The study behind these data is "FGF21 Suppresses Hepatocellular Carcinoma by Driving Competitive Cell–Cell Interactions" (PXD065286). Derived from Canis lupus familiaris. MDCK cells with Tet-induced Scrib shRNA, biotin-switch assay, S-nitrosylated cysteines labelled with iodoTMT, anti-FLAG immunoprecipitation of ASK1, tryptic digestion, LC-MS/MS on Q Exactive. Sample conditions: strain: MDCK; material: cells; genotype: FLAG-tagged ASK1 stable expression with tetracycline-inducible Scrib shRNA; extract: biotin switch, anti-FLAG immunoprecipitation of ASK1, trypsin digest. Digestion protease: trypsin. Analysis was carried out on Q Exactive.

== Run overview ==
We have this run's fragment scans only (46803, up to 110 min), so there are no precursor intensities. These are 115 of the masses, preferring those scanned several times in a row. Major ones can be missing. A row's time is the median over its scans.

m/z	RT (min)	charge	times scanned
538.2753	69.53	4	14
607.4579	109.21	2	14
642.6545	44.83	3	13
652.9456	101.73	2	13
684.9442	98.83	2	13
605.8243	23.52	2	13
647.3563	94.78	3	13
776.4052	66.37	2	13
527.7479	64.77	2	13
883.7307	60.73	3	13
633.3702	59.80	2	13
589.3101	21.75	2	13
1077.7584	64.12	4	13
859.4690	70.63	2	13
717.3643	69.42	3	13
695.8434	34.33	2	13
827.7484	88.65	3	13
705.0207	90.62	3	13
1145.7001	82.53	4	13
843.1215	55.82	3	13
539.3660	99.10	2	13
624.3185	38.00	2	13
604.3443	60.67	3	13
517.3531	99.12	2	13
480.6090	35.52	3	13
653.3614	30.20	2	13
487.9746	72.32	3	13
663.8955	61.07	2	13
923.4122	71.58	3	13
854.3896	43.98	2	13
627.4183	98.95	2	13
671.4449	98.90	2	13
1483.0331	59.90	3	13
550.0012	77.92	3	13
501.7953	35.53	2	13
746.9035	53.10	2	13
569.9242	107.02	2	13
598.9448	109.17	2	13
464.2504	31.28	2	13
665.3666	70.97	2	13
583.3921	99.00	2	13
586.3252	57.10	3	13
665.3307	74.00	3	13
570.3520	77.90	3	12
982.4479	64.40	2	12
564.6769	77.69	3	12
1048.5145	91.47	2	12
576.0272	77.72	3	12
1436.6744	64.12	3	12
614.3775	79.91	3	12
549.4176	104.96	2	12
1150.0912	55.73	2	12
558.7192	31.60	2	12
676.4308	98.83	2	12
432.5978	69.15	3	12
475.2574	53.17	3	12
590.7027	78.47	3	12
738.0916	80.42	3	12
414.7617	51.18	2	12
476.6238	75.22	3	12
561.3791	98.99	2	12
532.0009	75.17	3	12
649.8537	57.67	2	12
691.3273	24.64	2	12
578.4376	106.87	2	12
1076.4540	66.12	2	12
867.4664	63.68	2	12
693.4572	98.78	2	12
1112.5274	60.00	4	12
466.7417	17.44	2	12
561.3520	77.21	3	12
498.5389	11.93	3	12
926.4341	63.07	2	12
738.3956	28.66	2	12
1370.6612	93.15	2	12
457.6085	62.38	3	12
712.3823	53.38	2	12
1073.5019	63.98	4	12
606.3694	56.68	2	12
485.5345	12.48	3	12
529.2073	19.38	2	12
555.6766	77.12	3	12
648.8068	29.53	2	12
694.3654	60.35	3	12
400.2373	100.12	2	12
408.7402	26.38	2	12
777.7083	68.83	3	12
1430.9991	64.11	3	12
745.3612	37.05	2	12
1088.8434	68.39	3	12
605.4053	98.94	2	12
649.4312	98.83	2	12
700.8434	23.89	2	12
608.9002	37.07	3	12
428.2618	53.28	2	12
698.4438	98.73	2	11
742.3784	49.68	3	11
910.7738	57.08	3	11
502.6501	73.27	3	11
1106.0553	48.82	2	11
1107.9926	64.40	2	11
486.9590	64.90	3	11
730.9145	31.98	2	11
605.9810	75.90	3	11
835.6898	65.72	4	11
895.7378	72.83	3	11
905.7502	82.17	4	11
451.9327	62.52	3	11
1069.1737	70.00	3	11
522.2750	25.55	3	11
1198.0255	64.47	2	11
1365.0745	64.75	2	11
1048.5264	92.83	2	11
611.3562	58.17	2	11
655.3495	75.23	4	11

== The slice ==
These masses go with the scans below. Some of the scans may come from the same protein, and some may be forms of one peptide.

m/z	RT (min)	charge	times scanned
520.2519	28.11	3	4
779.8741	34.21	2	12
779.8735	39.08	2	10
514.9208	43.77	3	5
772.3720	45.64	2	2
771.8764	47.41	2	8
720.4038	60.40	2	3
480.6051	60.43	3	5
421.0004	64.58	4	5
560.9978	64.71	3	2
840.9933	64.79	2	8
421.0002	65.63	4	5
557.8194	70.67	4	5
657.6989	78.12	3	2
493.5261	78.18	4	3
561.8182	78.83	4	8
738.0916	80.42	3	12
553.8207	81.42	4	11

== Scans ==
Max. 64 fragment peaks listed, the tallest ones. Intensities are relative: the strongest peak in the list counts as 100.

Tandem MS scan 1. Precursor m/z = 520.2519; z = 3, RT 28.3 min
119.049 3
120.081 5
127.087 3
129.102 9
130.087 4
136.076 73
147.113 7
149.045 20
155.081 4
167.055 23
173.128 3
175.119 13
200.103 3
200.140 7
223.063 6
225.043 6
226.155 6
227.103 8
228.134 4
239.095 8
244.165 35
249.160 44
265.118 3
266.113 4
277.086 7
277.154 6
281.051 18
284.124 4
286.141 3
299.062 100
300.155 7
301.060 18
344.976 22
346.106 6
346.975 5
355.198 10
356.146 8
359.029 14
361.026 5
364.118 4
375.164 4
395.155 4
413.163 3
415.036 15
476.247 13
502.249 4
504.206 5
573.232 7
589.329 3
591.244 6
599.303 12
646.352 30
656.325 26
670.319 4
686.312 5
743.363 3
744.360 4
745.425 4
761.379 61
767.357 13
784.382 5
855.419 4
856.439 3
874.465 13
Fragment assignments:
  147.113 y1 +K
  244.165 y2 +P
  502.249 y4 +EE
  599.303 y5 +P
  300.155 y5(2+)
  656.325 y6 +G
  784.382 y7 +Q
  855.419 y8 +A
  228.134 b2 +NL
  504.206 b4 +M[Oxidation]E
  591.244 b5 +S
  129.102 y1-H2O
  130.087 y1-NH3
  226.155 y2-H2O
  355.198 y3-H2O
  767.357 y7-NH3
  476.247 y9-NH3(2+)
  573.232 b5-H2O
  686.312 b6-H2O
  200.140 a2
  266.113 int GPE-H2O
  284.124 int GPE
  346.106 int M[Oxidation]ES-H2O
  356.146 int PEE
  364.118 int M[Oxidation]ES
Hits: {"NLM[Oxidation]ESLAQGPEEPK": "99%"}
Source protein: mitogen-activated protein kinase kinase kinase (MAP3K5, A0A8C0RVK6)
Likely also present: YLDGLTAER, 2+, precursor 519.27. Ions: y1 175.119, b2 277.154, y5 589.329, y6 646.352, y7 761.379, y8 874.465

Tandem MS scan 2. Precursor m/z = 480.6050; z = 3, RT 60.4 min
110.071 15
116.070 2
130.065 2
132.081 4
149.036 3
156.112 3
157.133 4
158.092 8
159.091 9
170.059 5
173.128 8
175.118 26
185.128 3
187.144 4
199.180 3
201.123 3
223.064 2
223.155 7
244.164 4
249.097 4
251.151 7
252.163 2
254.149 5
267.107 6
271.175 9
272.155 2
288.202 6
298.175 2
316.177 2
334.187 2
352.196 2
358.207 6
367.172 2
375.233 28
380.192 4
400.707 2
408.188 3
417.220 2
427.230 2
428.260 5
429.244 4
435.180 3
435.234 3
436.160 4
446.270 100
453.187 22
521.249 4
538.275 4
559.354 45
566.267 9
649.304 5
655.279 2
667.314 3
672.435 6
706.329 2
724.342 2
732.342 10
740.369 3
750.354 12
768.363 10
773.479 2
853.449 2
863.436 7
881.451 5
Fragment assignments:
  175.118 y1 +R
  288.202 y2 +L
  375.233 y3 +S
  446.270 y4 +A
  559.354 y5 +I
  672.435 y6 +L
  773.479 y7 +T
  453.187 b3 +WEH
  566.267 b4 +I
  667.314 b5 +T
  768.363 b6 +T
  881.451 b7 +L
  158.092 y1-NH3
  271.175 y2-NH3
  358.207 y3-NH3
  428.260 y4-H2O
  429.244 y4-NH3
  435.180 b3-H2O
  649.304 b5-H2O
  750.354 b6-H2O
  863.436 b7-H2O
  538.275 a4
  740.369 a6
  853.449 a7
  157.133 int IA-CO
  173.128 int SL-CO
  185.128 int IA
  201.123 int SL
  223.155 int HI-CO
  249.097 int EH-H2O
  251.151 int HI
  267.107 int EH
  334.187 int HIT-H2O
  352.196 int HIT
  380.192 int EHI
  110.071 immonium H
  159.091 immonium W
Hits: {"WEHITTLIASLR": "99%"}
Source protein: mitogen-activated protein kinase kinase kinase (MAP3K5, A0A8C0RVK6)

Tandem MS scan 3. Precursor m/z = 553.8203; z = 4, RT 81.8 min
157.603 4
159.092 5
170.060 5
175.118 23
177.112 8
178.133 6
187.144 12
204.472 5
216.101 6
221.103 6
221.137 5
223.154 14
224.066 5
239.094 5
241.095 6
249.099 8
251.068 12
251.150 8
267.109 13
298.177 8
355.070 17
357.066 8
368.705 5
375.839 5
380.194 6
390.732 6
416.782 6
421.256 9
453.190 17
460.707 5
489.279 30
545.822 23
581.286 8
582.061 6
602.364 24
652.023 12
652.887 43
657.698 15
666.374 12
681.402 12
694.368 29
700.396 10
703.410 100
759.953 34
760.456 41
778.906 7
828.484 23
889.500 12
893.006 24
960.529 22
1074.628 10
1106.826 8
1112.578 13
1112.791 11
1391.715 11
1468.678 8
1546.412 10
Fragment assignments:
  175.118 y1 +R
  421.256 y3 +FV
  489.279 y8(2+)
  545.822 y9(2+) +I
  602.364 y10(2+) +L
  652.887 y11(2+) +T
  703.410 y12(2+) +T
  759.953 y13(2+) +I
  828.484 y14(2+) +H
  893.006 y15(2+) +E
  657.698 y16(3+) +W
  700.396 y17(3+) +K
  694.368 b5
  960.529 y8-NH3
  666.374 a5
  223.154 int HI-CO
  249.099 int EH-H2O
  251.150 int HI
  267.109 int EH
  380.194 int EHI
  453.190 int WEH
  581.286 int KWEH
  159.092 immonium W
  760.456 y13(2+) isotope
Hits: {"LKWEHITTLIASLREFVR": "99%"}
Source protein: mitogen-activated protein kinase kinase kinase (MAP3K5, A0A8C0RVK6)

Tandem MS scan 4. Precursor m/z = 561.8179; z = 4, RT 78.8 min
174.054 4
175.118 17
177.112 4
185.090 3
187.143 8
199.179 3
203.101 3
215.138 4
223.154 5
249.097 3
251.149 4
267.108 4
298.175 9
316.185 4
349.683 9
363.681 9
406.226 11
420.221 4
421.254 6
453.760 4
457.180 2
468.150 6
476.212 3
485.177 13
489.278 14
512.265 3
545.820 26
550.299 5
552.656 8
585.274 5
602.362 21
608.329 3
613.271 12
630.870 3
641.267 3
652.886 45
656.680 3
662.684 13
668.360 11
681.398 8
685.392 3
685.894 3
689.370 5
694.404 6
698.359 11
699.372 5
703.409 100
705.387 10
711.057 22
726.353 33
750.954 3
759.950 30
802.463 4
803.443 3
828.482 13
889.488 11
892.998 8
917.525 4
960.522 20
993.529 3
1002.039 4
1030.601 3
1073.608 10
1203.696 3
Compared with scan 3, the neutral mass is about 31.99 Da heavier. Shared peaks include scan 3's y8(2+), y9(2+), y10(2+), y11(2+), y12(2+), y13(2+), y14(2+) and y15(2+). Shifted by that mass, divided by the ion's charge: scan 3's b5 to 726.353, y16(3+) to 668.360, y17(3+) to 711.057.
Fragment assignments:
  175.118 y1 +R
  421.254 y3 +FV
  550.299 y4 +E
  453.760 y7(2+) +SLR
  489.278 y8(2+) +A
  545.820 y9(2+) +I
  602.362 y10(2+) +L
  652.886 y11(2+) +T
  703.409 y12(2+) +T
  759.950 y13(2+) +I
  828.482 y14(2+) +H
  552.656 y14(3+)
  892.998 y15(2+) +E
  1002.039 y16(2+) +W[Dioxidation]
  668.360 y16(3+)
  711.057 y17(3+) +K
  726.353 b5
  363.681 b5(2+)
  420.221 b6(2+) +I
  689.370 y5-NH3
  889.488 y7-NH3
  960.522 y8-NH3
  1073.608 y9-NH3
  694.404 y12-H2O(2+)
  993.529 y16-NH3(2+)
  512.265 b8-H2O(2+)
  698.359 a5
  185.090 int TT-H2O
  187.143 int IT-CO
  203.101 int TT
  215.138 int IT
  223.154 int HI-CO
  249.097 int EH-H2O
  251.149 int HI
  267.108 int EH
  298.175 int ITT-H2O
  316.185 int ITT
  476.212 int KW[Dioxidation]E
  485.177 int W[Dioxidation]EH
  613.271 int KW[Dioxidation]EH
Hits: {"LKW[Dioxidation]EHITTLIASLREFVR": "90%"}
Source protein: mitogen-activated protein kinase kinase kinase (MAP3K5, A0A8C0RVK6)

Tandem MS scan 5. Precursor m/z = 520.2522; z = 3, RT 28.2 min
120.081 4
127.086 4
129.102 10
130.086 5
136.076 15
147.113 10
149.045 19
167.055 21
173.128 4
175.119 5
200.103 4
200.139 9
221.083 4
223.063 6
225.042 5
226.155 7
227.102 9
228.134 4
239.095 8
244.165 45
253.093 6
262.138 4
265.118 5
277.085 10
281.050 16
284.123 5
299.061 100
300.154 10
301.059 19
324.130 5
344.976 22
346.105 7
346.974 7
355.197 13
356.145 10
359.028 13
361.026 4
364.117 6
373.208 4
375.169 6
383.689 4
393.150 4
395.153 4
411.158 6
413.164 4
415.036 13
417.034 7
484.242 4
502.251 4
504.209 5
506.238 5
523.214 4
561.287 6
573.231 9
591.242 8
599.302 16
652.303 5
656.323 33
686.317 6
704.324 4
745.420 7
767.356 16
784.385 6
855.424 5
Same precursor as scan 1 and at about the same time. Recurring here: scan 1's y1, y2, y4, y5, y5(2+), y6, y7 and y8.
Fragment assignments:
  147.113 y1 +K
  244.165 y2 +P
  373.208 y3 +E
  502.251 y4 +E
  599.302 y5 +P
  300.154 y5(2+)
  656.323 y6 +G
  784.385 y7 +Q
  855.424 y8 +A
  228.134 b2 +NL
  375.169 b3 +M[Oxidation]
  504.209 b4 +E
  591.242 b5 +S
  704.324 b6 +L
  129.102 y1-H2O
  130.086 y1-NH3
  226.155 y2-H2O
  355.197 y3-H2O
  484.242 y4-H2O
  767.356 y7-NH3
  383.689 y7-H2O(2+)
  573.231 b5-H2O
  686.317 b6-H2O
  200.139 a2
  284.123 int GPE
  346.105 int M[Oxidation]ES-H2O
  356.145 int PEE
  364.117 int M[Oxidation]ES
  413.164 int GPEE
Hits: {"NLM[Oxidation]ESLAQGPEEPK": "99%"}
Source protein: mitogen-activated protein kinase kinase kinase (MAP3K5, A0A8C0RVK6)

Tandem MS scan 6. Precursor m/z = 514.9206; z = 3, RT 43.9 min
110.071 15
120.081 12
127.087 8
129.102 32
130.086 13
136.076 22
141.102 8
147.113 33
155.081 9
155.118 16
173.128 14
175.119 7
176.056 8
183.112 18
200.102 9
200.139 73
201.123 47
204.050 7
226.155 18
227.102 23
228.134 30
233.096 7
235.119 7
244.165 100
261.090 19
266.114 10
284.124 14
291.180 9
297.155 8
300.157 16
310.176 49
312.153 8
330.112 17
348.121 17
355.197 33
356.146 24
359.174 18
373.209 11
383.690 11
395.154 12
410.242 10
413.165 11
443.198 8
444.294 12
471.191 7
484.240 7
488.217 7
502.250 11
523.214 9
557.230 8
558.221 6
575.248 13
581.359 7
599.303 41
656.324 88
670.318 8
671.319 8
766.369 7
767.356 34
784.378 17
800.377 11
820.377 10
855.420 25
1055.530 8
Relative to scan 1, this peptide measures about 15.99 Da lighter. Shared peaks include scan 1's y1, y2, y4, y5, y5(2+), y6, y7 and y8. Moved by the same mass: that scan's b4 to 488.217, b5 to 575.248.
Fragment assignments:
  147.113 y1 +K
  244.165 y2 +P
  373.209 y3 +E
  502.250 y4 +E
  599.303 y5 +P
  300.157 y5(2+)
  656.324 y6 +G
  784.378 y7 +Q
  855.420 y8 +A
  1055.530 y10 +SL
  228.134 b2 +NL
  359.174 b3 +M
  488.217 b4 +E
  575.248 b5 +S
  129.102 y1-H2O
  130.086 y1-NH3
  226.155 y2-H2O
  355.197 y3-H2O
  484.240 y4-H2O
  766.369 y7-H2O
  767.356 y7-NH3
  383.690 y7-H2O(2+)
  471.191 b4-NH3
  558.221 b5-NH3
  670.318 b6-H2O
  200.139 a2
  127.087 int GP-CO
  155.081 int GP
  173.128 int SL-CO
  183.112 int SL-H2O
  200.102 int AQ
  201.123 int SL
  227.102 int PE
  233.096 int ME-CO
  261.090 int ME
  266.114 int GPE-H2O
  284.124 int GPE
  330.112 int MES-H2O
  348.121 int MES
  356.146 int PEE
  413.165 int GPEE
Hits: {"NLMESLAQGPEEPK": "99%"}
Source protein: mitogen-activated protein kinase kinase kinase (MAP3K5, A0A8C0RVK6)

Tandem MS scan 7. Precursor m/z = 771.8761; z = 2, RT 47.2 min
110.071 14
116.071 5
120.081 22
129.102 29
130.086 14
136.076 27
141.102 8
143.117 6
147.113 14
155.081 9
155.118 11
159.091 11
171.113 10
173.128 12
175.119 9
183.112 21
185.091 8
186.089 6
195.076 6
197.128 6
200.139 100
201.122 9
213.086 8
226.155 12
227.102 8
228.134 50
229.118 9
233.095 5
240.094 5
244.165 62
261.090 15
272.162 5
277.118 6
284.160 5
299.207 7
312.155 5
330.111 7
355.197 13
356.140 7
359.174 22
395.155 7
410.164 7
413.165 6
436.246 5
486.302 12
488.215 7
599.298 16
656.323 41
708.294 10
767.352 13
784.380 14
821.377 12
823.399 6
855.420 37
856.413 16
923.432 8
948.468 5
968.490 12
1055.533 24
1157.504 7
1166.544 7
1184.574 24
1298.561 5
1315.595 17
Same neutral mass as scan 6, in a different charge state, but 3 min later. Shared peaks include that scan's b4, y1, y2, y5, y6, y7, y8 and y10.
Fragment assignments:
  147.113 y1 +K
  244.165 y2 +P
  599.298 y5 +PEE
  656.323 y6 +G
  784.380 y7 +Q
  855.420 y8 +A
  1055.533 y10 +SL
  1184.574 y11 +E
  228.134 b2 +NL
  359.174 b3 +M
  488.215 b4 +E
  129.102 y1-H2O
  130.086 y1-NH3
  226.155 y2-H2O
  355.197 y3-H2O
  767.352 y7-NH3
  200.139 a2
  155.081 int GP
  173.128 int SL-CO
  183.112 int SL-H2O
  201.122 int SL
  227.102 int PE
  233.095 int ME-CO
  261.090 int ME
  413.165 int GPEE
Hits: {"NLMESLAQGPEEPK": "99%"}
Source protein: mitogen-activated protein kinase kinase kinase (MAP3K5, A0A8C0RVK6)

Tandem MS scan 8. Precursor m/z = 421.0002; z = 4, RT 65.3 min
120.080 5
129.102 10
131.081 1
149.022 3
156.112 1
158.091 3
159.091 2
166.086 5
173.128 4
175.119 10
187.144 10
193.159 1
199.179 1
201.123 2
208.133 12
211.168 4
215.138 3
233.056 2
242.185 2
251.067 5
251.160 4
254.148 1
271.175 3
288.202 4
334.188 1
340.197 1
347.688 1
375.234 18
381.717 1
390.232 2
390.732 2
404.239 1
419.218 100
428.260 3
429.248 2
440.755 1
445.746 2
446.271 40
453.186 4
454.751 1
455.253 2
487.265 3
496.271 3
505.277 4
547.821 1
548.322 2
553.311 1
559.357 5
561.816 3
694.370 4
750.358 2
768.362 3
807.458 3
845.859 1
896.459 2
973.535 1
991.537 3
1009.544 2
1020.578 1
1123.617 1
Compared with scan 2, this peptide measures about 241.18 Da heavier. The peaks in common include scan 2's y1, y2, y3, y4 and y5. Shifted by that mass: scan 2's b3 to 694.370 (b5 here), b4 to 807.458 (b6 here), b6 to 1009.544 (b8 here).
Fragment assignments:
  175.119 y1 +R
  288.202 y2 +L
  375.234 y3 +S
  446.271 y4 +A
  559.357 y5 +I
  242.185 b2 +LK
  428.260 b3 +W
  694.370 b5 +EH
  347.688 b5(2+)
  807.458 b6 +I
  454.751 b7(2+) +T
  1009.544 b8 +T
  505.277 b8(2+)
  561.816 b9(2+) +L
  158.091 y1-NH3
  271.175 y2-NH3
  429.248 y4-NH3
  445.746 b7-H2O(2+)
  991.537 b8-H2O
  496.271 b8-H2O(2+)
  553.311 b9-NH3(2+)
  453.186 int WEH
  159.091 immonium W
Hits: {"LKWEHITTLIASLR": "99%"}
Source protein: mitogen-activated protein kinase kinase kinase (MAP3K5, A0A8C0RVK6)

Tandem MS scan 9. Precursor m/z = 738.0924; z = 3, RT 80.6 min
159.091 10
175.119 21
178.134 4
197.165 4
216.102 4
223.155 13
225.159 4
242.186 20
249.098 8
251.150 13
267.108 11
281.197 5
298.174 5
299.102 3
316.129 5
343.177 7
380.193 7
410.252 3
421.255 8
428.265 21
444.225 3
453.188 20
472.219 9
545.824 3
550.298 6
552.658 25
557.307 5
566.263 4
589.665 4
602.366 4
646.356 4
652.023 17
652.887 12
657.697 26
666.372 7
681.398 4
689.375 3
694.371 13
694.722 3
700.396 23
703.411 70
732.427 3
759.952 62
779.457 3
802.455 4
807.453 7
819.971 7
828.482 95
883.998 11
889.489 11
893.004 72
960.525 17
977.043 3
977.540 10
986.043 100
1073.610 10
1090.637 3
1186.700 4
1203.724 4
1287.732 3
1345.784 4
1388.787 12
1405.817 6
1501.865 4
The same neutral mass as scan 3, at another charge. The peaks in common include that scan's y10(2+), y11(2+), y12(2+), y13(2+), y14(2+), y15(2+), y16(3+) and y17(3+).
Fragment assignments:
  175.119 y1 +R
  421.255 y3 +FV
  550.298 y4 +E
  1090.637 y9
  545.824 y9(2+)
  1203.724 y10 +L
  602.366 y10(2+)
  652.887 y11(2+) +T
  1405.817 y12 +T
  703.411 y12(2+)
  759.952 y13(2+) +I
  828.482 y14(2+) +H
  893.004 y15(2+) +E
  986.043 y16(2+) +W
  657.697 y16(3+)
  700.396 y17(3+) +K
  242.186 b2 +LK
  428.265 b3 +W
  557.307 b4 +E
  694.371 b5 +H
  807.453 b6 +I
  689.375 y5-NH3
  802.455 y6-NH3
  889.489 y7-NH3
  960.525 y8-NH3
  1073.610 y9-NH3
  1186.700 y10-NH3
  1287.732 y11-NH3
  1388.787 y12-NH3
  1501.865 y13-NH3
  819.971 y14-NH3(2+)
  883.998 y15-H2O(2+)
  977.043 y16-H2O(2+)
  225.159 b2-NH3
  666.372 a5
  779.457 a6
  223.155 int HI-CO
  249.098 int EH-H2O
  251.150 int HI
  267.108 int EH
  316.129 int WE
  380.193 int EHI
  444.225 int KWE
  453.188 int WEH
  159.091 immonium W
Hits: {"LKWEHITTLIASLREFVR": "99%"}
Source protein: mitogen-activated protein kinase kinase kinase (MAP3K5, A0A8C0RVK6)

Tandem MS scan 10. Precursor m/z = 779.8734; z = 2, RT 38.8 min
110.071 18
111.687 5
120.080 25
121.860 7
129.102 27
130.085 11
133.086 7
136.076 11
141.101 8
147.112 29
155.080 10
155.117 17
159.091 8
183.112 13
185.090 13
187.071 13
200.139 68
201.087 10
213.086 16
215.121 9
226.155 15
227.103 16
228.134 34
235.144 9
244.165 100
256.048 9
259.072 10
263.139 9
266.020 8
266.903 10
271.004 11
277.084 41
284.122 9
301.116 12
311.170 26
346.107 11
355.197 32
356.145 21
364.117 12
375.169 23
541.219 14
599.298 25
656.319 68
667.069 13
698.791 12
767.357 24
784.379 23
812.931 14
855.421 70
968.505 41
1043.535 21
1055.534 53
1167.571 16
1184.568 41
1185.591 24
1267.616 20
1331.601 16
The same neutral mass as scan 1, in a different charge state, but 10 min later. Shared peaks include that scan's b2, y1, y2, y5, y6, y7 and y8.
Fragment assignments:
  147.112 y1 +K
  244.165 y2 +P
  599.298 y5 +PEE
  656.319 y6 +G
  784.379 y7 +Q
  855.421 y8 +A
  968.505 y9 +L
  1055.534 y10 +S
  1184.568 y11 +E
  1331.601 y12 +M[Oxidation]
  228.134 b2 +NL
  375.169 b3 +M[Oxidation]
  129.102 y1-H2O
  130.085 y1-NH3
  226.155 y2-H2O
  355.197 y3-H2O
  767.357 y7-NH3
  1167.571 y11-NH3
  1267.616 y12-CH4SO
  311.170 b3-CH4SO
  200.139 a2
  155.080 int GP
  227.103 int PE
  259.072 int M[Oxidation]E-H2O
  277.084 int M[Oxidation]E
  284.122 int GPE
  346.107 int M[Oxidation]ES-H2O
  356.145 int PEE
  364.117 int M[Oxidation]ES
Hits: {"NLM[Oxidation]ESLAQGPEEPK": "99%"}
Source protein: mitogen-activated protein kinase kinase kinase (MAP3K5, A0A8C0RVK6)

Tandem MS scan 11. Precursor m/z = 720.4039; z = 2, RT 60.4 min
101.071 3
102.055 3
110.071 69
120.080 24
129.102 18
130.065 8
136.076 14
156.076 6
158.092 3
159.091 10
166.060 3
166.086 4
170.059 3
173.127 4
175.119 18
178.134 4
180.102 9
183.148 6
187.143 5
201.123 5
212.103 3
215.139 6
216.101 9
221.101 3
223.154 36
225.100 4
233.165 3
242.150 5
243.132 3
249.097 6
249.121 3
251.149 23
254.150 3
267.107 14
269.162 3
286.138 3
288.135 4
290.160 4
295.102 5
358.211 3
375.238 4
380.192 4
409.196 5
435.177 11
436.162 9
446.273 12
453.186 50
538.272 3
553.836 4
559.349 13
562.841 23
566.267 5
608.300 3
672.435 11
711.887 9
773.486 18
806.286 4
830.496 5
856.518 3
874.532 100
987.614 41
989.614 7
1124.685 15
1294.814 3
The same neutral mass as scan 2, in a different charge state and at about the same time. Shared peaks include that scan's b3, b4, y1, y3, y4, y5, y6 and y7.
Fragment assignments:
  175.119 y1 +R
  375.238 y3 +SL
  446.273 y4 +A
  559.349 y5 +I
  672.435 y6 +L
  773.486 y7 +T
  874.532 y8 +T
  987.614 y9 +I
  1124.685 y10 +H
  562.841 y10(2+)
  453.186 b3 +WEH
  566.267 b4 +I
  158.092 y1-NH3
  358.211 y3-NH3
  856.518 y8-H2O
  553.836 y10-H2O(2+)
  435.177 b3-H2O
  288.135 a2
  538.272 a4
  711.887 parent-NH3(2+)
  173.127 int SL-CO
  187.143 int IT-CO
  201.123 int SL
  215.139 int IT
  223.154 int HI-CO
  249.097 int EH-H2O
  251.149 int HI
  267.107 int EH
  380.192 int EHI
  102.055 immonium E
  110.071 immonium H
  159.091 immonium W
Hits: {"WEHITTLIASLR": "99%"}
Source protein: mitogen-activated protein kinase kinase kinase (MAP3K5, A0A8C0RVK6)

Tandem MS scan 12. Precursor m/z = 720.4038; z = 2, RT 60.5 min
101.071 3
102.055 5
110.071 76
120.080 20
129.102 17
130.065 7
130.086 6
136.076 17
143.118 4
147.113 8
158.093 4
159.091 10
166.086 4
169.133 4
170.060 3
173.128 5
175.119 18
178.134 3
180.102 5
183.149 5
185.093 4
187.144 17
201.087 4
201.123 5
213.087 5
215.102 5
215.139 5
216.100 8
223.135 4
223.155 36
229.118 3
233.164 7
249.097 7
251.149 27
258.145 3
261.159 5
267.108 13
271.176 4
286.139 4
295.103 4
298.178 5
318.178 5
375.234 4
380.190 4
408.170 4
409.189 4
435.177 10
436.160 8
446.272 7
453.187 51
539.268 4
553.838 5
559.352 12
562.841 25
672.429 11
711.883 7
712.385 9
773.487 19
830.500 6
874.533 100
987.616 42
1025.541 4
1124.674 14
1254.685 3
Same neutral mass as scan 2, in a different charge state and at about the same time. Shared peaks include that scan's b3, y1, y3, y4, y5 and y7.
Fragment assignments:
  175.119 y1 +R
  375.234 y3 +SL
  446.272 y4 +A
  559.352 y5 +I
  773.487 y7 +TL
  874.533 y8 +T
  987.616 y9 +I
  1124.674 y10 +H
  562.841 y10(2+)
  453.187 b3 +WEH
  158.093 y1-NH3
  271.176 y2-NH3
  553.838 y10-H2O(2+)
  435.177 b3-H2O
  711.883 parent-NH3(2+)
  173.128 int SL-CO
  187.144 int IT-CO
  201.123 int SL
  215.139 int IT
  223.155 int HI-CO
  249.097 int EH-H2O
  251.149 int HI
  267.108 int EH
  380.190 int EHI
  102.055 immonium E
  110.071 immonium H
  159.091 immonium W
  712.385 parent-NH3(2+) isotope
Hits: {"WEHITTLIASLR": "99%"}
Source protein: mitogen-activated protein kinase kinase kinase (MAP3K5, A0A8C0RVK6)

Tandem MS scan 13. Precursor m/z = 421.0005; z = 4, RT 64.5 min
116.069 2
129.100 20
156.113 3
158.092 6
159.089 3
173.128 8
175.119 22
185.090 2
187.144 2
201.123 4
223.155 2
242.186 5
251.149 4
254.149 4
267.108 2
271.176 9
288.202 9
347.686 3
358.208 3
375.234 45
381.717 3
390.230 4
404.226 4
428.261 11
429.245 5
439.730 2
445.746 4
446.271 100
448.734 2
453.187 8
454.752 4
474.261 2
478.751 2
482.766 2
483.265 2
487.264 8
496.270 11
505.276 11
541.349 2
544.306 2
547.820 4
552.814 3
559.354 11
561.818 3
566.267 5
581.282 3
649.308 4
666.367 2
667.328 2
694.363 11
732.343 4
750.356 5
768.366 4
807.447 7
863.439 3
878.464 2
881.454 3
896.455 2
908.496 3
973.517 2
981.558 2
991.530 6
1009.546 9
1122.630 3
Same precursor as scan 8. The peaks in common include scan 8's b8, b8(2+), b9(2+), y1, y2, y3, y4 and y5.
Fragment assignments:
  175.119 y1 +R
  288.202 y2 +L
  375.234 y3 +S
  446.271 y4 +A
  559.354 y5 +I
  242.186 b2 +LK
  428.261 b3 +W
  694.363 b5 +EH
  347.686 b5(2+)
  807.447 b6 +I
  404.226 b6(2+)
  908.496 b7 +T
  454.752 b7(2+)
  1009.546 b8 +T
  505.276 b8(2+)
  1122.630 b9 +L
  561.818 b9(2+)
  158.092 y1-NH3
  271.176 y2-NH3
  358.208 y3-NH3
  429.245 y4-NH3
  541.349 y5-H2O
  445.746 b7-H2O(2+)
  991.530 b8-H2O
  496.270 b8-H2O(2+)
  552.814 b9-H2O(2+)
  666.367 a5
  173.128 int SL-CO
  201.123 int SL
  223.155 int HI-CO
  251.149 int HI
  267.108 int EH
  453.187 int WEH
  566.267 int WEHI
  581.282 int KWEH
  159.089 immonium W
Hits: {"LKWEHITTLIASLR": "98%"}
Source protein: mitogen-activated protein kinase kinase kinase (MAP3K5, A0A8C0RVK6)

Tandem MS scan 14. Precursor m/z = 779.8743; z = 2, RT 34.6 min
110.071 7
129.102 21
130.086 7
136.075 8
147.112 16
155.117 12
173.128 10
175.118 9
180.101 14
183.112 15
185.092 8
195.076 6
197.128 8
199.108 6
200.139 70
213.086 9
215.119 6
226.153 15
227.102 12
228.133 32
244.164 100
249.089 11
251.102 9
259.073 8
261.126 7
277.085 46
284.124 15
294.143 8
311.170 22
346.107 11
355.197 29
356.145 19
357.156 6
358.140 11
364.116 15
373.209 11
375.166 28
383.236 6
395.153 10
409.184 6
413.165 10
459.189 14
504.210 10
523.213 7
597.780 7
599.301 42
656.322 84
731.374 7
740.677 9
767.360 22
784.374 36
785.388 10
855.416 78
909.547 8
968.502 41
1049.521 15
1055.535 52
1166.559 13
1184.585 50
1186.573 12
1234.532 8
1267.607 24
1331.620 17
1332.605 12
The same neutral mass as scan 1, in a different charge state, but 6 min later. Recurring here: scan 1's b2, b4, y1, y2, y5, y6, y7 and y8.
Fragment assignments:
  147.112 y1 +K
  244.164 y2 +P
  373.209 y3 +E
  599.301 y5 +PE
  656.322 y6 +G
  784.374 y7 +Q
  855.416 y8 +A
  968.502 y9 +L
  1055.535 y10 +S
  1184.585 y11 +E
  1331.620 y12 +M[Oxidation]
  228.133 b2 +NL
  375.166 b3 +M[Oxidation]
  504.210 b4 +E
  129.102 y1-H2O
  130.086 y1-NH3
  226.153 y2-H2O
  355.197 y3-H2O
  767.360 y7-NH3
  1166.559 y11-H2O
  1267.607 y12-CH4SO
  311.170 b3-CH4SO
  357.156 b3-H2O
  358.140 b3-NH3
  200.139 a2
  199.108 int PE-CO
  227.102 int PE
  249.089 int M[Oxidation]E-CO
  259.073 int M[Oxidation]E-H2O
  261.126 int LM[Oxidation]
  277.085 int M[Oxidation]E
  284.124 int GPE
  346.107 int M[Oxidation]ES-H2O
  356.145 int PEE
  364.116 int M[Oxidation]ES
  413.165 int GPEE
Hits: {"NLM[Oxidation]ESLAQGPEEPK": "99%"}
Source protein: mitogen-activated protein kinase kinase kinase (MAP3K5, A0A8C0RVK6)

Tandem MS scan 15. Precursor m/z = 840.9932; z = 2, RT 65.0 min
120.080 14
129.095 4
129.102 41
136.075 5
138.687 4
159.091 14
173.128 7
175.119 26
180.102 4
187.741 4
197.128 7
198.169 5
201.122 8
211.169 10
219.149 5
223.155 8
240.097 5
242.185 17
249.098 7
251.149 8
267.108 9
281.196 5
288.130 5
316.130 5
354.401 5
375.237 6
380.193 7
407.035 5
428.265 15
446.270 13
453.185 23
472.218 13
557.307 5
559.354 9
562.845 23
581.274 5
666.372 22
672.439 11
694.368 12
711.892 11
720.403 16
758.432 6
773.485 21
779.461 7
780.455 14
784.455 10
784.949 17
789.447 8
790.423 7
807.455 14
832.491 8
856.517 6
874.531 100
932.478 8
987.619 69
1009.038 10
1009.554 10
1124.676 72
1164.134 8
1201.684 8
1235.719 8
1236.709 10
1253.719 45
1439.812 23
Same neutral mass as scan 8, at another charge and at about the same time. Recurring here: scan 8's b3, b5, b6, b8, y1, y3, y4 and y5.
Fragment assignments:
  175.119 y1 +R
  375.237 y3 +SL
  446.270 y4 +A
  559.354 y5 +I
  672.439 y6 +L
  773.485 y7 +T
  874.531 y8 +T
  987.619 y9 +I
  1124.676 y10 +H
  562.845 y10(2+)
  1253.719 y11 +E
  1439.812 y12 +W
  720.403 y12(2+)
  784.455 y13(2+) +K
  242.185 b2 +LK
  428.265 b3 +W
  557.307 b4 +E
  694.368 b5 +H
  807.455 b6 +I
  1009.554 b8 +TT
  1235.719 b10 +LI
  856.517 y8-H2O
  1236.709 y11-NH3
  711.892 y12-NH3(2+)
  789.447 b6-H2O
  790.423 b6-NH3
  666.372 a5
  779.461 a6
  832.491 parent-NH3(2+)
  173.128 int SL-CO
  201.122 int SL
  223.155 int HI-CO
  249.098 int EH-H2O
  251.149 int HI
  267.108 int EH
  316.130 int WE
  380.193 int EHI
  453.185 int WEH
  159.091 immonium W
Hits: {"LKWEHITTLIASLR": "99%"}
Source protein: mitogen-activated protein kinase kinase kinase (MAP3K5, A0A8C0RVK6)

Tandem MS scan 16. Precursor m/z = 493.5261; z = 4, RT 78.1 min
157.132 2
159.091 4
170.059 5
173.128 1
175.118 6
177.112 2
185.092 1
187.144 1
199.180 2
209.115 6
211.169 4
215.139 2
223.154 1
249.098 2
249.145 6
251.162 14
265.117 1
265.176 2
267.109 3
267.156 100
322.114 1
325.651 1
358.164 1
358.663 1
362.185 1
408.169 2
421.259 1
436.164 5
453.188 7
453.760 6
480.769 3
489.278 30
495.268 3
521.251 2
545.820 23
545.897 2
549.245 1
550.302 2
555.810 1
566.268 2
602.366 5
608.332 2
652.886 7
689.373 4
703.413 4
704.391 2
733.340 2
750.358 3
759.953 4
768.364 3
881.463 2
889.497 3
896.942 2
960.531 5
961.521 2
Compared with scan 3, this peptide measures about 241.18 Da lighter. The peaks in common include that scan's y1, y3, y8(2+), y9(2+), y10(2+), y11(2+), y12(2+) and y13(2+). Shifted by that mass: that scan's b5 to 453.188 (b3 here).
Fragment assignments:
  175.118 y1 +R
  421.259 y3 +FV
  550.302 y4 +E
  453.760 y7(2+) +SLR
  489.278 y8(2+) +A
  545.820 y9(2+) +I
  602.366 y10(2+) +L
  652.886 y11(2+) +T
  703.413 y12(2+) +T
  759.953 y13(2+) +I
  453.188 b3 +WEH
  566.268 b4 +I
  768.364 b6 +TT
  881.463 b7 +L
  689.373 y5-NH3
  889.497 y7-NH3
  960.531 y8-NH3
  480.769 y8-NH3(2+)
  750.358 b6-H2O
  159.091 immonium W
Hits: {"WEHITTLIASLREFVR": "99%"}
Source protein: mitogen-activated protein kinase kinase kinase (MAP3K5, A0A8C0RVK6)

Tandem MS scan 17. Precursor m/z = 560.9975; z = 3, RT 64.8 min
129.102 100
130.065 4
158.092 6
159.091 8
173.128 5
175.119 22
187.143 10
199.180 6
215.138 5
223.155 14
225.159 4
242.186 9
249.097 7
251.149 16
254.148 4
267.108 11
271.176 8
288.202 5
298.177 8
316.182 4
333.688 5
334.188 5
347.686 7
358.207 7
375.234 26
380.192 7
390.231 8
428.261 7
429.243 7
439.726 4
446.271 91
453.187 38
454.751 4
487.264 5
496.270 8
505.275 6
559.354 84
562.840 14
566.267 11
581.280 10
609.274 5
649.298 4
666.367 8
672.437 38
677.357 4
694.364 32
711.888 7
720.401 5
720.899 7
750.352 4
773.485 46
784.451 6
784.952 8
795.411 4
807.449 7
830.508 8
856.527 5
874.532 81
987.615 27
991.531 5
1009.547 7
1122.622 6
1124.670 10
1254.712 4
Same neutral mass as scan 8, in a different charge state. Recurring here: scan 8's b7(2+), b8, b8(2+), y1, y2, y3, y4 and y5.
Fragment assignments:
  175.119 y1 +R
  288.202 y2 +L
  375.234 y3 +S
  446.271 y4 +A
  559.354 y5 +I
  672.437 y6 +L
  773.485 y7 +T
  874.532 y8 +T
  987.615 y9 +I
  1124.670 y10 +H
  562.840 y10(2+)
  720.401 y12(2+) +WE
  784.451 y13(2+) +K
  242.186 b2 +LK
  428.261 b3 +W
  694.364 b5 +EH
  347.686 b5(2+)
  807.449 b6 +I
  454.751 b7(2+) +T
  1009.547 b8 +T
  505.275 b8(2+)
  1122.622 b9 +L
  158.092 y1-NH3
  271.176 y2-NH3
  358.207 y3-NH3
  429.243 y4-NH3
  856.527 y8-H2O
  711.888 y12-NH3(2+)
  225.159 b2-NH3
  991.531 b8-H2O
  496.270 b8-H2O(2+)
  666.367 a5
  187.143 int IT-CO
  215.138 int IT
  223.155 int HI-CO
  249.097 int EH-H2O
  251.149 int HI
  267.108 int EH
  380.192 int EHI
  453.187 int WEH
  566.267 int WEHI
  581.280 int KWEH
  159.091 immonium W
  720.899 y12(2+) isotope
  784.952 y13(2+) isotope
Hits: {"LKWEHITTLIASLR": "99%"}
Source protein: mitogen-activated protein kinase kinase kinase (MAP3K5, A0A8C0RVK6)

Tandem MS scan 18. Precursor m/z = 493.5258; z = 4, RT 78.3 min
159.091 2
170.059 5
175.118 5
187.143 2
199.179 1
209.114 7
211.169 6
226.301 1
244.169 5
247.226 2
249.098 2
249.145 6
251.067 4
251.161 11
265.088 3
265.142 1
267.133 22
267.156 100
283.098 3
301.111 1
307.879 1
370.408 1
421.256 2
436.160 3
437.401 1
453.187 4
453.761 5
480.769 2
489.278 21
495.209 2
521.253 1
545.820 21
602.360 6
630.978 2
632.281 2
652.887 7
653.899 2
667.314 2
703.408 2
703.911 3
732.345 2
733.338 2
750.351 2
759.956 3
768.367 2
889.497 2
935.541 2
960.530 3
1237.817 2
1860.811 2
The same precursor as scan 16 and at about the same time. Shared peaks include scan 16's y3, y7(2+), y8(2+), y9(2+), y10(2+), y11(2+), y12(2+) and y13(2+).
Fragment assignments:
  175.118 y1 +R
  421.256 y3 +FV
  453.761 y7(2+)
  489.278 y8(2+) +A
  545.820 y9(2+) +I
  602.360 y10(2+) +L
  652.887 y11(2+) +T
  703.408 y12(2+) +T
  759.956 y13(2+) +I
  453.187 b3 +WEH
  667.314 b5 +IT
  768.367 b6 +T
  889.497 y7-NH3
  960.530 y8-NH3
  480.769 y8-NH3(2+)
  750.351 b6-H2O
  159.091 immonium W
  703.911 y12(2+) isotope
Hits: {"WEHITTLIASLREFVR": "99%"}
Source protein: mitogen-activated protein kinase kinase kinase (MAP3K5, A0A8C0RVK6)

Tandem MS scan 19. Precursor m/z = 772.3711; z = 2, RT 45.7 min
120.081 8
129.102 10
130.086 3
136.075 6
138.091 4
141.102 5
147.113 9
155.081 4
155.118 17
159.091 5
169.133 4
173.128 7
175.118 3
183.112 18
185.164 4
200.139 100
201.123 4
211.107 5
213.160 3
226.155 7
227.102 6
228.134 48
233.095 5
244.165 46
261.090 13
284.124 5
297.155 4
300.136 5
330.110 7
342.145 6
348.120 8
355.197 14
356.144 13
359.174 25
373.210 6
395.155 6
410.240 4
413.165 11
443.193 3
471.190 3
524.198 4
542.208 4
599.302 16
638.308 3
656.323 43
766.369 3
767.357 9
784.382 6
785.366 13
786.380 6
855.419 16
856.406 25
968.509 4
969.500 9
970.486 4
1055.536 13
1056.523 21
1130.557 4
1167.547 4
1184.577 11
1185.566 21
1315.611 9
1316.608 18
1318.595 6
Against scan 6, this peptide measures about 0.99 Da heavier. Shared peaks include that scan's b2, b3, y1, y2, y3, y5 and y6. Shifted by that mass: that scan's y7 to 785.366, y8 to 856.406, y10 to 1056.523.
Fragment assignments:
  147.113 y1 +K
  244.165 y2 +P
  373.210 y3 +E
  599.302 y5 +PE
  656.323 y6 +G
  785.366 y7 +Q[Deamidated]
  856.406 y8 +A
  1056.523 y10 +SL
  1185.566 y11 +E
  1316.608 y12 +M
  228.134 b2 +NL
  359.174 b3 +M
  129.102 y1-H2O
  130.086 y1-NH3
  226.155 y2-H2O
  355.197 y3-H2O
  638.308 y6-H2O
  767.357 y7-H2O
  1167.547 y11-H2O
  211.107 b2-NH3
  342.145 b3-NH3
  471.190 b4-NH3
  200.139 a2
  155.081 int GP
  173.128 int SL-CO
  183.112 int SL-H2O
  201.123 int SL
  227.102 int PE
  233.095 int ME-CO
  261.090 int ME
  284.124 int Q[Deamidated]GP
  330.110 int MES-H2O
  348.120 int MES
  356.144 int PEE
  413.165 int Q[Deamidated]GPE
Hits: {"NLMESLAQ[Deamidated]GPEEPK": "55%", "NLMESLAQGPEEPK via the M+1 peak": "5%"}
Source protein: mitogen-activated protein kinase kinase kinase (MAP3K5, A0A8C0RVK6), if the peptide is right

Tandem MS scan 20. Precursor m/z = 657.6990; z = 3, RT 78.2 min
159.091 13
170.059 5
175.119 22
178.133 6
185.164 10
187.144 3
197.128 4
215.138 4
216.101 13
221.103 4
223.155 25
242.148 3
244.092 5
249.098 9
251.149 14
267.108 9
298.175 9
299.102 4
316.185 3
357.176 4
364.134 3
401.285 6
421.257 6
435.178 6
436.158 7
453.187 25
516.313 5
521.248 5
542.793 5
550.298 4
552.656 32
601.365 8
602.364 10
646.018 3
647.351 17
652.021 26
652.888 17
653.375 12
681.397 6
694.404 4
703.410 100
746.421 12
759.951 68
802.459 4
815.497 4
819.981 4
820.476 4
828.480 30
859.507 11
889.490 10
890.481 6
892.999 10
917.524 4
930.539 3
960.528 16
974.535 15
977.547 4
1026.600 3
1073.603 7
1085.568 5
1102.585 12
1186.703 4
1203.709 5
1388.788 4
The same neutral mass as scan 16, at another charge and at about the same time. Shared peaks include scan 16's b3, y1, y3, y4, y10(2+), y11(2+), y12(2+) and y13(2+).
Fragment assignments:
  175.119 y1 +R
  421.257 y3 +FV
  550.298 y4 +E
  977.547 y8
  1203.709 y10 +LI
  602.364 y10(2+)
  652.888 y11(2+) +T
  703.410 y12(2+) +T
  759.951 y13(2+) +I
  828.480 y14(2+) +H
  552.656 y14(3+)
  892.999 y15(2+) +E
  453.187 b3 +WEH
  802.459 y6-NH3
  889.490 y7-NH3
  960.528 y8-NH3
  1073.603 y9-NH3
  1186.703 y10-NH3
  1388.788 y12-NH3
  694.404 y12-H2O(2+)
  819.981 y14-NH3(2+)
  435.178 b3-H2O
  890.481 b15-NH3(2+)
  652.021 parent-NH3(3+)
  187.144 int IT-CO
  197.128 int IT-H2O
  215.138 int IT
  223.155 int HI-CO
  249.098 int EH-H2O
  251.149 int HI
  267.108 int EH
  298.175 int ITT-H2O
  316.185 int ITT
  159.091 immonium W
  820.476 y14-NH3(2+) isotope
Hits: {"WEHITTLIASLREFVR": "99%"}
Source protein: mitogen-activated protein kinase kinase kinase (MAP3K5, A0A8C0RVK6)

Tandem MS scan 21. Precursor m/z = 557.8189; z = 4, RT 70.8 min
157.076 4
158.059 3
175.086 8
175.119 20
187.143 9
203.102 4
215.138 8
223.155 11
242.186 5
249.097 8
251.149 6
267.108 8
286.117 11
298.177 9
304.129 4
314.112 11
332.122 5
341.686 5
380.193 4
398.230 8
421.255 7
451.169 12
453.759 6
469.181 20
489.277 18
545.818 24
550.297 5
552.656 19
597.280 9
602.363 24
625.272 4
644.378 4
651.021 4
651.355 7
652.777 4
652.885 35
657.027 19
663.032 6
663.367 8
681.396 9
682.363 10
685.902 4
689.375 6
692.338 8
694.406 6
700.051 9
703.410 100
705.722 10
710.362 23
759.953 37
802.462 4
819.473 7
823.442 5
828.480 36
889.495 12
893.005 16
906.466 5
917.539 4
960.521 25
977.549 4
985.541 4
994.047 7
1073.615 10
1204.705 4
Relative to scan 9, this peptide measures about 15.99 Da heavier. Shared peaks include scan 9's y4, y9(2+), y10(2+), y11(2+), y12(2+), y13(2+), y14(2+) and y15(2+). Shifted by that mass, divided by the ion's charge: that scan's b5 to 710.362, b6 to 823.442, y16(2+) to 994.047, y16(3+) to 663.032, y17(3+) to 705.722.
Fragment assignments:
  175.119 y1 +R
  421.255 y3 +FV
  550.297 y4 +E
  819.473 y6 +LR
  453.759 y7(2+) +S
  977.549 y8 +A
  489.277 y8(2+)
  545.818 y9(2+) +I
  602.363 y10(2+) +L
  652.885 y11(2+) +T
  703.410 y12(2+) +T
  759.953 y13(2+) +I
  828.480 y14(2+) +H
  552.656 y14(3+)
  893.005 y15(2+) +E
  994.047 y16(2+) +W[Oxidation]
  663.032 y16(3+)
  705.722 y17(3+) +K
  242.186 b2 +LK
  710.362 b5 +W[Oxidation]EH
  823.442 b6 +I
  689.375 y5-NH3
  802.462 y6-NH3
  889.495 y7-NH3
  960.521 y8-NH3
  1073.615 y9-NH3
  644.378 y11-NH3(2+)
  694.406 y12-H2O(2+)
  682.363 a5
  187.143 int IT-CO
  203.102 int TT
  215.138 int IT
  223.155 int HI-CO
  249.097 int EH-H2O
  251.149 int HI
  267.108 int EH
  304.129 int W[Oxidation]E-CO
  314.112 int W[Oxidation]E-H2O
  332.122 int W[Oxidation]E
  380.193 int EHI
  451.169 int W[Oxidation]EH-H2O
  469.181 int W[Oxidation]EH
  597.280 int KW[Oxidation]EH
  663.367 y16(3+) isotope
Hits: {"LKW[Oxidation]EHITTLIASLREFVR": "90%"}
Source protein: mitogen-activated protein kinase kinase kinase (MAP3K5, A0A8C0RVK6)

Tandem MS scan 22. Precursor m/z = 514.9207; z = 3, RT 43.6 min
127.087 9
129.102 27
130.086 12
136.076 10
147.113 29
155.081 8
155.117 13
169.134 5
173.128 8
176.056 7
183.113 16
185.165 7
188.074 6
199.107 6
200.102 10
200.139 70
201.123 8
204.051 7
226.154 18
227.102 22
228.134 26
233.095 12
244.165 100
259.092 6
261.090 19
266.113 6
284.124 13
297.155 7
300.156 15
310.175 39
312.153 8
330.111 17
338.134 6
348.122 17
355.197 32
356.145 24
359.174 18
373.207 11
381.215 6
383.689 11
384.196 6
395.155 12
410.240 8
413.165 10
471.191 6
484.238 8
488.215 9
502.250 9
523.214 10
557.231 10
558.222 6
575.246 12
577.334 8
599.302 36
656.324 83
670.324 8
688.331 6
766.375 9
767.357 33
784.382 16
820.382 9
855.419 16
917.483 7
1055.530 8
The same precursor as scan 6 and at about the same time. The peaks in common include scan 6's y3, y4, y5, y5(2+), y6, y7, y8 and y10.
Fragment assignments:
  147.113 y1 +K
  244.165 y2 +P
  373.207 y3 +E
  502.250 y4 +E
  599.302 y5 +P
  300.156 y5(2+)
  656.324 y6 +G
  784.382 y7 +Q
  855.419 y8 +A
  1055.530 y10 +SL
  228.134 b2 +NL
  359.174 b3 +M
  488.215 b4 +E
  575.246 b5 +S
  688.331 b6 +L
  129.102 y1-H2O
  130.086 y1-NH3
  226.154 y2-H2O
  355.197 y3-H2O
  484.238 y4-H2O
  766.375 y7-H2O
  767.357 y7-NH3
  383.689 y7-H2O(2+)
  471.191 b4-NH3
  558.222 b5-NH3
  670.324 b6-H2O
  200.139 a2
  127.087 int GP-CO
  155.081 int GP
  173.128 int SL-CO
  183.113 int SL-H2O
  199.107 int PE-CO
  200.102 int AQ
  201.123 int SL
  227.102 int PE
  233.095 int ME-CO
  259.092 int EE
  261.090 int ME
  266.113 int GPE-H2O
  284.124 int GPE
  330.111 int MES-H2O
  338.134 int PEE-H2O
  348.122 int MES
  356.145 int PEE
  413.165 int GPEE
Hits: {"NLMESLAQGPEEPK": "99%"}
Source protein: mitogen-activated protein kinase kinase kinase (MAP3K5, A0A8C0RVK6)

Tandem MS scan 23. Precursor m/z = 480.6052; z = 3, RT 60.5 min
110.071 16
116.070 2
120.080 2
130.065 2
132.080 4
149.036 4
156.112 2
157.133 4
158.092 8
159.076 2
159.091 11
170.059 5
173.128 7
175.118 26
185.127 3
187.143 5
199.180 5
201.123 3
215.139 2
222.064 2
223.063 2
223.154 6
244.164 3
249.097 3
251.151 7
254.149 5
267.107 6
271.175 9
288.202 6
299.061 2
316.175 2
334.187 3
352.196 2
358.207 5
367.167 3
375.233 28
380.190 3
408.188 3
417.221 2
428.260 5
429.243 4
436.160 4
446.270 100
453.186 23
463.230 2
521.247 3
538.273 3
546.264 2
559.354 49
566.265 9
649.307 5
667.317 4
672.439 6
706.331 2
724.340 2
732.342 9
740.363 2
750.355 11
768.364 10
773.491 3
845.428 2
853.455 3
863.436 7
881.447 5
The same neutral mass as scan 11, in a different charge state and at about the same time. Recurring here: that scan's b3, b4, y1, y3, y4, y5, y6 and y7.
Fragment assignments:
  175.118 y1 +R
  288.202 y2 +L
  375.233 y3 +S
  446.270 y4 +A
  559.354 y5 +I
  672.439 y6 +L
  773.491 y7 +T
  453.186 b3 +WEH
  566.265 b4 +I
  667.317 b5 +T
  768.364 b6 +T
  881.447 b7 +L
  158.092 y1-NH3
  271.175 y2-NH3
  358.207 y3-NH3
  428.260 y4-H2O
  429.243 y4-NH3
  649.307 b5-H2O
  750.355 b6-H2O
  863.436 b7-H2O
  538.273 a4
  853.455 a7
  157.133 int IA-CO
  159.076 int AS
  173.128 int SL-CO
  185.127 int IA
  187.143 int IT-CO
  201.123 int SL
  215.139 int IT
  223.154 int HI-CO
  249.097 int EH-H2O
  251.151 int HI
  267.107 int EH
  334.187 int HIT-H2O
  352.196 int HIT
  380.190 int EHI
  110.071 immonium H
  159.091 immonium W
Hits: {"WEHITTLIASLR": "99%"}
Source protein: mitogen-activated protein kinase kinase kinase (MAP3K5, A0A8C0RVK6)

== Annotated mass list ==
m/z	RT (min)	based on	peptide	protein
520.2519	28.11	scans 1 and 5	NLM[Oxidation]ESLAQGPEEPK	MAP3K5
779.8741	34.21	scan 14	NLM[Oxidation]ESLAQGPEEPK	MAP3K5
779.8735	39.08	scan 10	NLM[Oxidation]ESLAQGPEEPK	MAP3K5
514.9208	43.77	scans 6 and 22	NLMESLAQGPEEPK	MAP3K5
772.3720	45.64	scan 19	NLMESLAQ[Deamidated]GPEEPK (uncertain)	MAP3K5, if the peptide is right
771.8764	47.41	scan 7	NLMESLAQGPEEPK	MAP3K5
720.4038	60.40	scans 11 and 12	WEHITTLIASLR	MAP3K5
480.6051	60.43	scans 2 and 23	WEHITTLIASLR	MAP3K5
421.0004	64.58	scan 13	LKWEHITTLIASLR	MAP3K5
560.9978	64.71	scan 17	LKWEHITTLIASLR	MAP3K5
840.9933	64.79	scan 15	LKWEHITTLIASLR	MAP3K5
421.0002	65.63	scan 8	LKWEHITTLIASLR	MAP3K5
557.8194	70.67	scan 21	LKW[Oxidation]EHITTLIASLREFVR	MAP3K5
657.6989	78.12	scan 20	WEHITTLIASLREFVR	MAP3K5
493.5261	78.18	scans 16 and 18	WEHITTLIASLREFVR	MAP3K5
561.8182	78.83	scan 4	LKW[Dioxidation]EHITTLIASLREFVR	MAP3K5
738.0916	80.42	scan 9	LKWEHITTLIASLREFVR	MAP3K5
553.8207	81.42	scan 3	LKWEHITTLIASLREFVR	MAP3K5

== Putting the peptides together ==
- Scans 1, 2, 3, 4, 5, 6, 7, 8, 9, 10, 11, 12, 13, 14, 15, 16, 17, 18, 20, 21, 22 and 23: 5 peptides of mitogen-activated protein kinase kinase kinase (MAP3K5, A0A8C0RVK6). These scans cover residues 1060-1091 of its 1366 residues. Scan 19 may belong here too.